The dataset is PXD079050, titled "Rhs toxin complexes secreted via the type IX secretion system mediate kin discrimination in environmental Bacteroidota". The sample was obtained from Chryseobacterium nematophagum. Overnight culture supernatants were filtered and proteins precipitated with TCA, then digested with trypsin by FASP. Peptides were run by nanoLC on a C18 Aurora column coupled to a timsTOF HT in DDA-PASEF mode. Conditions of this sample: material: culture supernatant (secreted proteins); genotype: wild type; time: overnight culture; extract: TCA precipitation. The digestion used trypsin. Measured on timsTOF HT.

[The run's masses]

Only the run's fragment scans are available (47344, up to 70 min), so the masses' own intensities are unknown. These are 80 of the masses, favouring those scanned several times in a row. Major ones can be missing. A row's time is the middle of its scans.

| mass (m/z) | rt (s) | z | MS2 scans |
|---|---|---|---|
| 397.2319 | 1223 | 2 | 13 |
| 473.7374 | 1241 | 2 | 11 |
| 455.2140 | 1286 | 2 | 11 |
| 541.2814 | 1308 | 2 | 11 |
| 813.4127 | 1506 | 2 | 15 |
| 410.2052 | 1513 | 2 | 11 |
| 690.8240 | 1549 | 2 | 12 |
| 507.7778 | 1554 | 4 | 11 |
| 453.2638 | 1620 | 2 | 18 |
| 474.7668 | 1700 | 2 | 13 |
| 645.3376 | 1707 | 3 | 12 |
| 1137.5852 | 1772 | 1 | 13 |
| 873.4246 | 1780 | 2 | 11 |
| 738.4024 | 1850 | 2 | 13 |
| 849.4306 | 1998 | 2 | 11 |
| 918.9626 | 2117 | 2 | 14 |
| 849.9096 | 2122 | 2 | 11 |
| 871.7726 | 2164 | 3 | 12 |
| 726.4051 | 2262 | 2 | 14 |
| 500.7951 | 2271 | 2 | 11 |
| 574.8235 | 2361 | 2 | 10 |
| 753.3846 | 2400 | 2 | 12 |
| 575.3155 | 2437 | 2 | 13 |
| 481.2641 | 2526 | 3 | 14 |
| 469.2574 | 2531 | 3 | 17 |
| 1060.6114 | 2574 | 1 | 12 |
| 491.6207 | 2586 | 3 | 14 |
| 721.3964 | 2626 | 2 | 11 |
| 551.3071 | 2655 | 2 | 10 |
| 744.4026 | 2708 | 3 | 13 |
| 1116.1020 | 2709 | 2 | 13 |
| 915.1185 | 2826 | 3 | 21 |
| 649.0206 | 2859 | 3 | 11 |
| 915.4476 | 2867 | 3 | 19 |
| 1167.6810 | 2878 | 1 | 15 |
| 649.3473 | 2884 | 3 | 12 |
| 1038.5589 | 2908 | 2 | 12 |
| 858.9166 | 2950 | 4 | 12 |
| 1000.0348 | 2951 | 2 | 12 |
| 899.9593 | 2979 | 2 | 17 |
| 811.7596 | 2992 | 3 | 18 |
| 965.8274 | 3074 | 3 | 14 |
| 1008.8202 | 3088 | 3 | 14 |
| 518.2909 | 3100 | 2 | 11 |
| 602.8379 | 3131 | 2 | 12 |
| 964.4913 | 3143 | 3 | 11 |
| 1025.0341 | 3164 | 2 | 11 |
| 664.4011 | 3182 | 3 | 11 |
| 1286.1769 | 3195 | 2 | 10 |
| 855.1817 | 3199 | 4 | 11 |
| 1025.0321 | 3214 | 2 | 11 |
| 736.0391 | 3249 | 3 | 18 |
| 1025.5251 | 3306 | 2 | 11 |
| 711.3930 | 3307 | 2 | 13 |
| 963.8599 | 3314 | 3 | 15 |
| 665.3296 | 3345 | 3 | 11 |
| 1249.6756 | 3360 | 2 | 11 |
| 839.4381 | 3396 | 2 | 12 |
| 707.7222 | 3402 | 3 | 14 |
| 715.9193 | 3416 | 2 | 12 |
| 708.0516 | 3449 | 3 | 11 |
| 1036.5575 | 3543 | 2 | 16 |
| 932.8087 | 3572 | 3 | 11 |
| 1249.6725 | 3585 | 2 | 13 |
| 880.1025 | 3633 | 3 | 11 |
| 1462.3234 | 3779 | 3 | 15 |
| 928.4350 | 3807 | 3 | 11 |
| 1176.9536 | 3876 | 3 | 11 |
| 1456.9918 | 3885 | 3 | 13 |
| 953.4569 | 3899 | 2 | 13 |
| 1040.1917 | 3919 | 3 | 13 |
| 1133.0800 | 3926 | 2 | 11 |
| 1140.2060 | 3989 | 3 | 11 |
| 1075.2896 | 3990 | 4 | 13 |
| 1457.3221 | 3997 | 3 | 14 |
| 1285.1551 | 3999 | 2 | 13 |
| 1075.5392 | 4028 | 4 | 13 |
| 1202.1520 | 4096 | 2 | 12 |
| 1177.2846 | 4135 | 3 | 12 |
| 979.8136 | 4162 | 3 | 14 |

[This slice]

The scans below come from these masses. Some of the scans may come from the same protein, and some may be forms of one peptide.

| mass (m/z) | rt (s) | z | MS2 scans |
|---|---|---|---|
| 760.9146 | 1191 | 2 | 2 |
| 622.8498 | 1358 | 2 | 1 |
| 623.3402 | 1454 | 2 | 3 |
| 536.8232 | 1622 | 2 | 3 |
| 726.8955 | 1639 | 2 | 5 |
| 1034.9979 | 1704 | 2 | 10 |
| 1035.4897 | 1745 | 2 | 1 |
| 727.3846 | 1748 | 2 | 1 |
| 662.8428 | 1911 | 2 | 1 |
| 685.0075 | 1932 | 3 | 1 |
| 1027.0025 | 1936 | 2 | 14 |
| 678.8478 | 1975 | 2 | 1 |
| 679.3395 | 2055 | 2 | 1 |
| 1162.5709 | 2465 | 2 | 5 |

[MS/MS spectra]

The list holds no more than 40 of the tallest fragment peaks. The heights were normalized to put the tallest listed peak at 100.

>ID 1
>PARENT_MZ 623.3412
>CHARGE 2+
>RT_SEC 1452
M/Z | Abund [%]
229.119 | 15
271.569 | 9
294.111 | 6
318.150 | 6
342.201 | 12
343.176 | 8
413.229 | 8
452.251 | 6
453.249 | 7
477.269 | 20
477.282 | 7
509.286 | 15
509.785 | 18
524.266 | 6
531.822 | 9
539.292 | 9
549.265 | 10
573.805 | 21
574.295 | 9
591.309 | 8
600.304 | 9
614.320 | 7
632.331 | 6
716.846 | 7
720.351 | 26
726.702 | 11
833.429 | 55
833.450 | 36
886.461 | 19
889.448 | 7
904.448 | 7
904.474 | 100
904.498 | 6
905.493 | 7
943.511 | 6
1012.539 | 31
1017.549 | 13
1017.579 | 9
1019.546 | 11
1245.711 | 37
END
Likeliest peptide: VEIALENKN(deam)SK (prob. 95%)
Source protein: Uncharacterized protein (D1632_13200, A0A3M7L9A7)
Ions assigned:
904.47 → y8
833.43 → y7
1012.54 → b9
720.35 → y6
573.81 → y10^2
477.27 → y4
886.46 → y8-H2O
509.79 → y9^2 13C
229.12 → b2
509.29 → y9^2
1017.55 → y9
342.20 → b3
591.31 → y5
614.32 → precursor-H2O^2

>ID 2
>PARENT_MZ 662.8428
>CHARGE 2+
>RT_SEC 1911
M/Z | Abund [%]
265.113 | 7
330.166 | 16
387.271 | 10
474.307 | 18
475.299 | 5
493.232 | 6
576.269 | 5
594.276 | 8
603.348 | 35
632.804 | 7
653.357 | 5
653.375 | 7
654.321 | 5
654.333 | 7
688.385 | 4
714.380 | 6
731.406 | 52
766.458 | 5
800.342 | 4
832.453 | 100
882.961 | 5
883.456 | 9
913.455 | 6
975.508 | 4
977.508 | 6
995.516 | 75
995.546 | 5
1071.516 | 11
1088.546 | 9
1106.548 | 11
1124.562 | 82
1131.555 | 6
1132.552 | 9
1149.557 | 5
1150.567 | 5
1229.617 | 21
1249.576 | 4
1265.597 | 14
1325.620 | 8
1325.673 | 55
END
Likeliest peptide: SIEYTQESVLR (prob. 99%)
Source protein: Uncharacterized protein (D1632_13200, A0A3M7L9A7)
Ions assigned:
832.45 → y7
1124.56 → y9
995.52 → y8
731.41 → y6
603.35 → y5
474.31 → y4
330.17 → b3
1106.55 → y9-H2O
387.27 → y3
1132.55 → b10-H2O
594.28 → b5
654.33 → precursor-NH3^2
714.38 → y6-NH3
493.23 → b4
977.51 → y8-H2O
576.27 → b5-H2O
1150.57 → b10

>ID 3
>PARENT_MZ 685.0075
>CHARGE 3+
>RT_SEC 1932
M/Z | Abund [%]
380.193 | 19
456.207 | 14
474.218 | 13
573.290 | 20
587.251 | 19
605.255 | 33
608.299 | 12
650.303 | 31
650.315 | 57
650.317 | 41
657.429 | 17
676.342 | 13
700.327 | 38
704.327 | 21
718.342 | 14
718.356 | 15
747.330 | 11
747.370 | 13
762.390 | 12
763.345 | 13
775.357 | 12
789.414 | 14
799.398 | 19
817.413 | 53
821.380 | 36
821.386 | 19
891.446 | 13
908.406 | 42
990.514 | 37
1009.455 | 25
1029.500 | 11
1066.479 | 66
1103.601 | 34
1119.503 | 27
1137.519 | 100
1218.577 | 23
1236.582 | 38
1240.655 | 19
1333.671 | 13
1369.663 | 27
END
Likeliest peptide: VIMSGTEVVAGTSGNPNYEK (prob. 90%)
Source protein: Uncharacterized protein (D1632_13200, A0A3M7L9A7)
Ions assigned:
1137.52 → y11
1066.48 → y10
650.32 → y5
817.41 → b8
908.41 → y8
1236.58 → y12
700.33 → b7-H2O
821.38 → y7
1119.50 → y11-H2O
1009.46 → y9
1218.58 → y12-H2O
799.40 → b8-H2O
718.34 → b7
789.41 → a8
747.33 → y6-NH3
Probably mixed in: EHLVEATNTEVK (2+), giving b3 380.19, b5 608.30, y8 891.45, y9 990.51, y10 1103.60, y11 1240.66

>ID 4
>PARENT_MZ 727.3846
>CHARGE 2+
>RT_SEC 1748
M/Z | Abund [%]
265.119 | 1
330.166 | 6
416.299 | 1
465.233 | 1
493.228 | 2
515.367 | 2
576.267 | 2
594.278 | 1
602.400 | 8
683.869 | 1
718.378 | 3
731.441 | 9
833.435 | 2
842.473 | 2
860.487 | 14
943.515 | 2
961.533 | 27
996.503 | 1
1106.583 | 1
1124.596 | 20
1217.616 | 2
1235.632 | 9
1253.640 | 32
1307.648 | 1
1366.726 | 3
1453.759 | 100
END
Compared with scan 2, this peptide measures about 129.08 Da heavier. Shared peaks include scan 2's b3, b4 and b5. Moved by the same mass: scan 2's y6 to 860.49 (y7 here), y7 to 961.53 (y8 here), y8 to 1124.60 (y9 here), y9 to 1253.64 (y10 here).
Likeliest peptide: SIEYTQ(deam)ESVLRK (prob. 99%)
Source protein: Uncharacterized protein (D1632_13200, A0A3M7L9A7)
Ions assigned:
1453.76 → precursor
1253.64 → y10
961.53 → y8
1124.60 → y9
860.49 → y7
1235.63 → y10-H2O
731.44 → y6
602.40 → y5
330.17 → b3
718.38 → precursor-H2O^2
1366.73 → y11
842.47 → y7-H2O
493.23 → b4
576.27 → b5-H2O
943.52 → y8-H2O
515.37 → y4
594.28 → b5
416.30 → y3
683.87 → y11^2
1106.58 → y9-H2O
265.12 → int(YT)
1307.65 → b11
465.23 → a4

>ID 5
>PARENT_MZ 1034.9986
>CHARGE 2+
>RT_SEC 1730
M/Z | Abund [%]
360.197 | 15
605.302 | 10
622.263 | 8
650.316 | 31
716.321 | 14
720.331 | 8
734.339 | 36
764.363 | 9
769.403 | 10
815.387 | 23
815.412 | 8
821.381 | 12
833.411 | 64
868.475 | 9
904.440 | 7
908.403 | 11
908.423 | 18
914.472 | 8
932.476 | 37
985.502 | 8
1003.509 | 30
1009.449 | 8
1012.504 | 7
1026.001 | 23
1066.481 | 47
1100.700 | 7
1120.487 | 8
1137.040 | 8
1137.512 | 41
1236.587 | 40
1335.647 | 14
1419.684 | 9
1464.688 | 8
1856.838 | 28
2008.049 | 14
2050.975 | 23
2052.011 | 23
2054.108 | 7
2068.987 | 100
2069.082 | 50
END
Against scan 3, this peptide measures about 15.98 Da heavier. The peaks in common include scan 3's y5, y7, y8, y9, y10, y11 and y12. Shifted by that mass: that scan's b7 to 734.34, b8 to 833.41.
Likeliest peptide: VIM(ox)SGTEVVAGTSGNPNYEK (prob. 99%)
Source protein: Uncharacterized protein (D1632_13200, A0A3M7L9A7)
Ions assigned:
2068.99 → precursor
833.41 → b8
1066.48 → y10
1137.51 → y11
1236.59 → y12
932.48 → b9
734.34 → b7
650.32 → y5
1003.51 → b10
1856.84 → y18
1026.00 → precursor-H2O^2
815.39 → b8-H2O
360.20 → b3
1335.65 → y13
716.32 → b7-H2O
821.38 → y7
908.40 → y8
605.30 → b6
1419.68 → b15
868.48 → b9-CH4SO
764.36 → y6
1464.69 → y14
985.50 → b10-H2O
1009.45 → y9
914.47 → b9-H2O
1120.49 → y11-NH3

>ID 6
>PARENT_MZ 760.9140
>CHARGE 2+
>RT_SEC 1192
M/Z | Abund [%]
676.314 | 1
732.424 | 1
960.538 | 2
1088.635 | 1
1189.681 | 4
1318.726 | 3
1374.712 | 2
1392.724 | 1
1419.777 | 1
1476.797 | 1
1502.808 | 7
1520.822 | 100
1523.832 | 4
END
Likeliest peptide: TTETKDINKLTEK (prob. 90%)
Source protein: Uncharacterized protein (D1632_13200, A0A3M7L9A7)
Ions assigned:
1520.82 → precursor
1189.68 → y10
1318.73 → y11
960.54 → y8
1374.71 → b12
1088.64 → y9
1419.78 → y12
676.31 → b6
732.42 → y6

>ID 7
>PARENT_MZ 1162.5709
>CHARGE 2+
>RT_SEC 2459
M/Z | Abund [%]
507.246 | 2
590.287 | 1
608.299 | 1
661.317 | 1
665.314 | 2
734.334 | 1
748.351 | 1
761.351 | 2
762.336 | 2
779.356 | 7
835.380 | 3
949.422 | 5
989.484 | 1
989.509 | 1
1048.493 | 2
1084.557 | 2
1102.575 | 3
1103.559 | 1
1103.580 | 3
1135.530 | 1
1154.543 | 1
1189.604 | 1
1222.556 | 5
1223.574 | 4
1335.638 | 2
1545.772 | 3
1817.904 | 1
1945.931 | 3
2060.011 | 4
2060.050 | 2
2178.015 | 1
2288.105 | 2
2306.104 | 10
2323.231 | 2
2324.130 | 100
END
Likeliest peptide: TYIETGNPLISSVNSSDADNVK (prob. 99%)
Source protein: Uncharacterized protein (D1632_13200, A0A3M7L9A7)
Ions assigned:
2324.13 → precursor
779.36 → b7
1222.56 → y12
949.42 → y9
2060.01 → y20
1103.58 → b10 13C
1545.77 → y15
835.38 → y8
1102.58 → b10
762.34 → b7-NH3
1048.49 → y10
1084.56 → b10-H2O
1335.64 → y13
507.25 → b4
761.35 → b7-H2O
665.31 → b6
1189.60 → b11
748.35 → y7
989.48 → b9
608.30 → b5
2178.02 → b21
1817.90 → y18
661.32 → y6
1135.53 → y11
590.29 → b5-H2O

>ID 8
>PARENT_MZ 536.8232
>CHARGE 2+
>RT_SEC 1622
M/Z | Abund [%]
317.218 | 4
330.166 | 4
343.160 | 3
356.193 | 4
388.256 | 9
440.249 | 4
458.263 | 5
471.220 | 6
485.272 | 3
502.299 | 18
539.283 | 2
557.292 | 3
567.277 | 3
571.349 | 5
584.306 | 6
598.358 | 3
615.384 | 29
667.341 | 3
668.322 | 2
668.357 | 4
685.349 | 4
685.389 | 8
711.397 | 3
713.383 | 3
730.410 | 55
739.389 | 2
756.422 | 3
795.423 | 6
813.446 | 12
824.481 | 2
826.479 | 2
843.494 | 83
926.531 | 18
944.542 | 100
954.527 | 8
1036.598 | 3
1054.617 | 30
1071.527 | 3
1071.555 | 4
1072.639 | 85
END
Likeliest peptide: KTIDINAGLK (prob. 99%)
Source protein: Uncharacterized protein (D1632_13200, A0A3M7L9A7)
Ions assigned:
944.54 → y9
1072.64 → precursor
843.49 → y8
730.41 → y7
615.38 → y6
502.30 → y5
926.53 → b9
813.45 → b8
388.26 → y4
685.39 → b6
571.35 → b5
458.26 → b4
317.22 → y3
668.36 → b6-NH3
330.17 → int(TID)
440.25 → b4-H2O
356.19 → int(INAG)
485.27 → y5-NH3
598.36 → y6-NH3
343.16 → int(DIN)
756.42 → b7
713.38 → y7-NH3

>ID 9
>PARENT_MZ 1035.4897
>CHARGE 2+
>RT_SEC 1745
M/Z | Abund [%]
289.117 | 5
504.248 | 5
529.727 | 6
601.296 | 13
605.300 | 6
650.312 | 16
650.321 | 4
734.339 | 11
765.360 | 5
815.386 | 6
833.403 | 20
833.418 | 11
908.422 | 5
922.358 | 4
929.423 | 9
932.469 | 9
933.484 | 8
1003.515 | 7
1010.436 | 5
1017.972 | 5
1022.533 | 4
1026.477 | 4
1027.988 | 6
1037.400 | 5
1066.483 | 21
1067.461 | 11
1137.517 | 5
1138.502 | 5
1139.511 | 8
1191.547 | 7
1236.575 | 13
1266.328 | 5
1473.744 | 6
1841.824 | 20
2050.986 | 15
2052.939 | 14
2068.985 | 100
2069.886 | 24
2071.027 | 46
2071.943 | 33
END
Likeliest peptide: VIM(ox)SGTEVVAGTSGNPNYEK picked at isotope +1 (prob. 75%); or VIM(ox)SGTEVVAGTSGN(deam)PNYEK (prob. 10%); or anything else (prob. 15%)
Source protein: Uncharacterized protein (D1632_13200, A0A3M7L9A7)
Ions assigned for the leading candidate:
2068.99 → precursor
1066.48 → y10
833.40 → b8
650.31 → y5
1236.58 → y12
734.34 → b7
932.47 → b9
1003.52 → b10
815.39 → b8-H2O
605.30 → b6
1137.52 → y11
908.42 → y8
504.25 → b5
1026.48 → precursor-NH3^2

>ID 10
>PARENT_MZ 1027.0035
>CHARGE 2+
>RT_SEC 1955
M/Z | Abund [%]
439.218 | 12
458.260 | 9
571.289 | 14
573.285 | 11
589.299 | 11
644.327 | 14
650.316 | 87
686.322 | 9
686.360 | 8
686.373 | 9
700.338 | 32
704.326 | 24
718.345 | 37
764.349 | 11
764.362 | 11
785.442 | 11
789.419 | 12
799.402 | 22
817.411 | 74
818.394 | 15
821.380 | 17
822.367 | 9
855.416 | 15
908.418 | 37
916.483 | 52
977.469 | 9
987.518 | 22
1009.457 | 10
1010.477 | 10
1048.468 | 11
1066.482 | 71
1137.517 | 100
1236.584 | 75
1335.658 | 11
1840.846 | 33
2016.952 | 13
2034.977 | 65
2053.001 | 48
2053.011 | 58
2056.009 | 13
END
Same neutral mass as scan 3, at another charge and at about the same time. The peaks in common include scan 3's b8, y5, y7, y8, y9, y10, y11 and y12.
Likeliest peptide: VIMSGTEVVAGTSGNPNYEK (prob. 99%)
Source protein: Uncharacterized protein (D1632_13200, A0A3M7L9A7)
Ions assigned:
1137.52 → y11
650.32 → y5
1236.58 → y12
817.41 → b8
1066.48 → y10
916.48 → b9
2053.00 → precursor
718.35 → b7
908.42 → y8
1840.85 → y18
700.34 → b7-H2O
987.52 → b10
799.40 → b8-H2O
821.38 → y7
855.42 → y17^2
571.29 → b6-H2O
439.22 → y3
789.42 → a8
1335.66 → y13
764.36 → y6
589.30 → b6
1048.47 → y10-H2O
1009.46 → y9
977.47 → y19^2

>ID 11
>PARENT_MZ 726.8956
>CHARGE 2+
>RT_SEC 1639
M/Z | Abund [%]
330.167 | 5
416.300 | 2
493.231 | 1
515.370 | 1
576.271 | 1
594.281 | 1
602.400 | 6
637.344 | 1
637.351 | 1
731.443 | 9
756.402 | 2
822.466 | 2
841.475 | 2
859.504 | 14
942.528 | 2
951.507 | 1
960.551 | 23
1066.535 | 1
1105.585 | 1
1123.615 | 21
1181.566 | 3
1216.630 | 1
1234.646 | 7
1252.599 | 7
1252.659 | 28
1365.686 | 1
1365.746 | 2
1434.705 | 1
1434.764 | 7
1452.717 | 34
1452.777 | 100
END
Compared with scan 4, the neutral mass is about 0.98 Da lighter. Shared peaks include scan 4's b3, b4, b5, y3, y4, y5 and y6. Moved by the same mass: scan 4's y7 to 859.50, y8 to 960.55, y9 to 1123.62, y10 to 1252.66, y11 to 1365.75.
Likeliest peptide: SIEYTQESVLRK (prob. 99%)
Source protein: Uncharacterized protein (D1632_13200, A0A3M7L9A7)
Ions assigned:
1452.78 → precursor
1252.66 → y10
960.55 → y8
1123.62 → y9
859.50 → y7
731.44 → y6
1234.65 → y10-H2O
602.40 → y5
330.17 → b3
1365.75 → y11
416.30 → y3
594.28 → b5
493.23 → b4
515.37 → y4
576.27 → b5-H2O

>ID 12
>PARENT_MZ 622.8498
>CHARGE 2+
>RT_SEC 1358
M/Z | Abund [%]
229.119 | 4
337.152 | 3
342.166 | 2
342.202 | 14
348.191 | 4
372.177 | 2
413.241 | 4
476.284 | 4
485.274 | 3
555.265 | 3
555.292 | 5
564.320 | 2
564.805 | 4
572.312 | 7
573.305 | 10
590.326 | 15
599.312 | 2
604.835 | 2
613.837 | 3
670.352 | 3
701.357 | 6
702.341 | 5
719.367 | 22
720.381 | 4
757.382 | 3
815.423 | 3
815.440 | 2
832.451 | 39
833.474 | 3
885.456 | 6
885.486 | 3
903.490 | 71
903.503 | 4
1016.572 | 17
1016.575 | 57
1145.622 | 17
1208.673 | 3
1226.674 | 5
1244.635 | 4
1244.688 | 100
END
Compared with scan 1, this peptide measures about 0.98 Da lighter. Shared peaks include that scan's b2 and b3. Moved by the same mass: scan 1's y4 to 476.28, y5 to 590.33, y6 to 719.37, y7 to 832.45, y8 to 903.49.
Likeliest peptide: VEIALENKNSK (prob. 99%)
Source protein: Uncharacterized protein (D1632_13200, A0A3M7L9A7)
Ions assigned:
1244.69 → precursor
903.49 → y8
832.45 → y7
719.37 → y6
1145.62 → y10
1016.57 → y9
590.33 → y5
342.20 → b3
573.31 → y10^2
572.31 → y5-H2O
701.36 → y6-H2O
702.34 → y6-NH3
564.81 → y10-NH3^2
229.12 → b2
413.24 → b4
348.19 → y3
476.28 → y4
815.42 → y7-NH3
885.49 → y8-H2O
613.84 → precursor-H2O^2
485.27 → int(LENK)

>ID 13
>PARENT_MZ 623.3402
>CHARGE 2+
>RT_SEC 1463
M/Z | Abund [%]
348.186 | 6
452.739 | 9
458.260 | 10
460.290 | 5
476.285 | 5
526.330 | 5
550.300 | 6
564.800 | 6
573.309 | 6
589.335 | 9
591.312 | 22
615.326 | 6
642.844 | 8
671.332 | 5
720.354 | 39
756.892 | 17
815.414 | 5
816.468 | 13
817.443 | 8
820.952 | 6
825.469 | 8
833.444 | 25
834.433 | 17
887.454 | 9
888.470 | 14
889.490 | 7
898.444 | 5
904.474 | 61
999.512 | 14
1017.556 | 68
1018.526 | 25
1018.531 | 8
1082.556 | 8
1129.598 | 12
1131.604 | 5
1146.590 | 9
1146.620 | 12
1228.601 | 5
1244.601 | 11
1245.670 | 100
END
The same precursor as scan 1 and at about the same time. A modification may sit on another residue here, which would move the fragments between the two sites. Shared peaks include scan 1's y5, y6, y7, y8 and y9.
Likeliest peptide: VEIALEN(deam)KNSK (prob. 98%)
Source protein: Uncharacterized protein (D1632_13200, A0A3M7L9A7)
Ions assigned:
1245.67 → precursor
1017.56 → y9
904.47 → y8
720.35 → y6
833.44 → y7
591.31 → y5
887.45 → y8-NH3
452.74 → y8^2
1146.59 → y10
1082.56 → b10-NH3
573.31 → y5-H2O
348.19 → y3
564.80 → y10-H2O^2
815.41 → y7-H2O
526.33 → b5
476.29 → y4

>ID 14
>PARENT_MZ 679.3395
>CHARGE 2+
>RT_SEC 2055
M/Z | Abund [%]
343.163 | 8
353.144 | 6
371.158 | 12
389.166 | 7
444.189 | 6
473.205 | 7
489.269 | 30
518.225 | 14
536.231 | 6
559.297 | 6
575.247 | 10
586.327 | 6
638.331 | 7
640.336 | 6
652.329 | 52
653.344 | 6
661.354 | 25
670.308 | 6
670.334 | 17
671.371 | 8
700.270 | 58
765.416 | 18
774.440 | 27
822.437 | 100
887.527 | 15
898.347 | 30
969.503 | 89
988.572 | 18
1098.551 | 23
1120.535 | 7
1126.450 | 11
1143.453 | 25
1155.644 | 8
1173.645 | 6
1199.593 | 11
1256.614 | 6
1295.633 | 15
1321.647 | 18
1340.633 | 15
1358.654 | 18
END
Likeliest peptide: TGTEFGIYGQ(deam)GVK (prob. 90%)
Source protein: Uncharacterized protein (D1632_13200, A0A3M7L9A7)
Ions assigned:
822.44 → y8
969.50 → y9
652.33 → y6
489.27 → y5
1098.55 → y10
765.42 → y7
670.33 → precursor-H2O^2
518.23 → b5-H2O
371.16 → b4-H2O
1199.59 → y11
575.25 → b6-H2O
343.16 → int(GQ(deam)GV)
389.17 → b4
1256.61 → y12
536.23 → b5

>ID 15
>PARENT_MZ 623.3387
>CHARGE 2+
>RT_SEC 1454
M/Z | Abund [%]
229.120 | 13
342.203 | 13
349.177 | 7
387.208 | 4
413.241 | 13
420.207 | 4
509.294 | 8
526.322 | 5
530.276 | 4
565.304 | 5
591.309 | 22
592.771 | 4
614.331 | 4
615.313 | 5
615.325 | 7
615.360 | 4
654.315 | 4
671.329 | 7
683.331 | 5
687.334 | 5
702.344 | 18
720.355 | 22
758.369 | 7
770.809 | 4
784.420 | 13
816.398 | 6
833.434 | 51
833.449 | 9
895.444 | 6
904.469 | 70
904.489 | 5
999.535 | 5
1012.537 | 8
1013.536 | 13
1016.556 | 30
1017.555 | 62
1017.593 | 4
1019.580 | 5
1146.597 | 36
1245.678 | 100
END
Same precursor as scan 13 and at about the same time. A modification may sit on another residue here, which would move the fragments between the two sites. The peaks in common include that scan's b5, y5, y6, y7, y8, y9 and y10.
Likeliest peptide: VEIALENKN(deam)SK (prob. 80%); or VEIALEN(deam)KNSK (prob. 15%)
The peaks do not settle the modification site.
Source protein: Uncharacterized protein (D1632_13200, A0A3M7L9A7)
Ions assigned for the leading candidate:
904.47 → y8
1017.56 → y9
833.43 → y7
1146.60 → y10
591.31 → y5
720.36 → y6
702.34 → y6-H2O
229.12 → b2
342.20 → b3
413.24 → b4
1012.54 → b9
349.18 → y3
816.40 → y7-NH3
999.54 → y9-H2O
526.32 → b5
614.33 → precursor-H2O^2

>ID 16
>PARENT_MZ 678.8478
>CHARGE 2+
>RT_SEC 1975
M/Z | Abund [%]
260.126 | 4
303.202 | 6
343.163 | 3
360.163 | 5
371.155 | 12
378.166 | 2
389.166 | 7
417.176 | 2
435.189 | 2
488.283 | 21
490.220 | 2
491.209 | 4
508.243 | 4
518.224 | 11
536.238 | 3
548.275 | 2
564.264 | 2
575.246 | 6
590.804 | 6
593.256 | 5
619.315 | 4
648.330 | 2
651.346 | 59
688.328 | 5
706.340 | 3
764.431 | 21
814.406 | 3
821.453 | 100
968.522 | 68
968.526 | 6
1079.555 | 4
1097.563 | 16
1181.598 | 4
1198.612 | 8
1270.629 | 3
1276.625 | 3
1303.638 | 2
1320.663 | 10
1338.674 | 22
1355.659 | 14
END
Compared with scan 14, this peptide measures about 0.98 Da lighter. Shared peaks include that scan's b4 and b5. Shifted by that mass: that scan's y5 to 488.28, y6 to 651.35, y7 to 764.43, y8 to 821.45, y9 to 968.52.
Likeliest peptide: TGTEFGIYGQGVK (prob. 99%)
Source protein: Uncharacterized protein (D1632_13200, A0A3M7L9A7)
Ions assigned:
821.45 → y8
968.52 → y9
651.35 → y6
488.28 → y5
764.43 → y7
1097.56 → y10
371.16 → b4-H2O
518.22 → b5-H2O
1198.61 → y11
389.17 → b4
590.80 → y11-H2O^2
575.25 → b6-H2O
303.20 → y3
593.26 → b6
688.33 → b7-H2O
508.24 → a5
1079.56 → y10-H2O
619.32 → y12-H2O^2
260.13 → b3
536.24 → b5
706.34 → b7
435.19 → int(GTEF)
378.17 → int(TEF)

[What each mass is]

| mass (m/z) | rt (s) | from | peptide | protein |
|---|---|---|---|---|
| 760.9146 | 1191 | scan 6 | TTETKDINKLTEK | Uncharacterized protein (A0A3M7L9A7) |
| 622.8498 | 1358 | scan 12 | VEIALENKNSK | Uncharacterized protein (A0A3M7L9A7) |
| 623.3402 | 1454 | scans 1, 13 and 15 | VEIALEN(deam)KNSK | Uncharacterized protein (A0A3M7L9A7) |
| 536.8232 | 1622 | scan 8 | KTIDINAGLK | Uncharacterized protein (A0A3M7L9A7) |
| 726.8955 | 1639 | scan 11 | SIEYTQESVLRK | Uncharacterized protein (A0A3M7L9A7) |
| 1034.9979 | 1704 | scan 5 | VIM(ox)SGTEVVAGTSGNPNYEK | Uncharacterized protein (A0A3M7L9A7) |
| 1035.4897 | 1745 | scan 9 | VIM(ox)SGTEVVAGTSGNPNYEK picked at isotope +1 (modification uncertain) | Uncharacterized protein (A0A3M7L9A7) |
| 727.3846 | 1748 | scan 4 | SIEYTQ(deam)ESVLRK | Uncharacterized protein (A0A3M7L9A7) |
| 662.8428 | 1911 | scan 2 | SIEYTQESVLR | Uncharacterized protein (A0A3M7L9A7) |
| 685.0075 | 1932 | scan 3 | VIMSGTEVVAGTSGNPNYEK | Uncharacterized protein (A0A3M7L9A7) |
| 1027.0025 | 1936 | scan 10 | VIMSGTEVVAGTSGNPNYEK | Uncharacterized protein (A0A3M7L9A7) |
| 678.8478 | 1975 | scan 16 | TGTEFGIYGQGVK | Uncharacterized protein (A0A3M7L9A7) |
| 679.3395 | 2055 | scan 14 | TGTEFGIYGQ(deam)GVK | Uncharacterized protein (A0A3M7L9A7) |
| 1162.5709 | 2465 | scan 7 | TYIETGNPLISSVNSSDADNVK | Uncharacterized protein (A0A3M7L9A7) |

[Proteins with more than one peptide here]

- Scans 1, 2, 3, 4, 5, 6, 7, 8, 9, 10, 11, 12, 13, 14, 15 and 16: 8 peptides of Uncharacterized protein (D1632_13200, A0A3M7L9A7). These scans cover residues 144-243 of its 345 residues.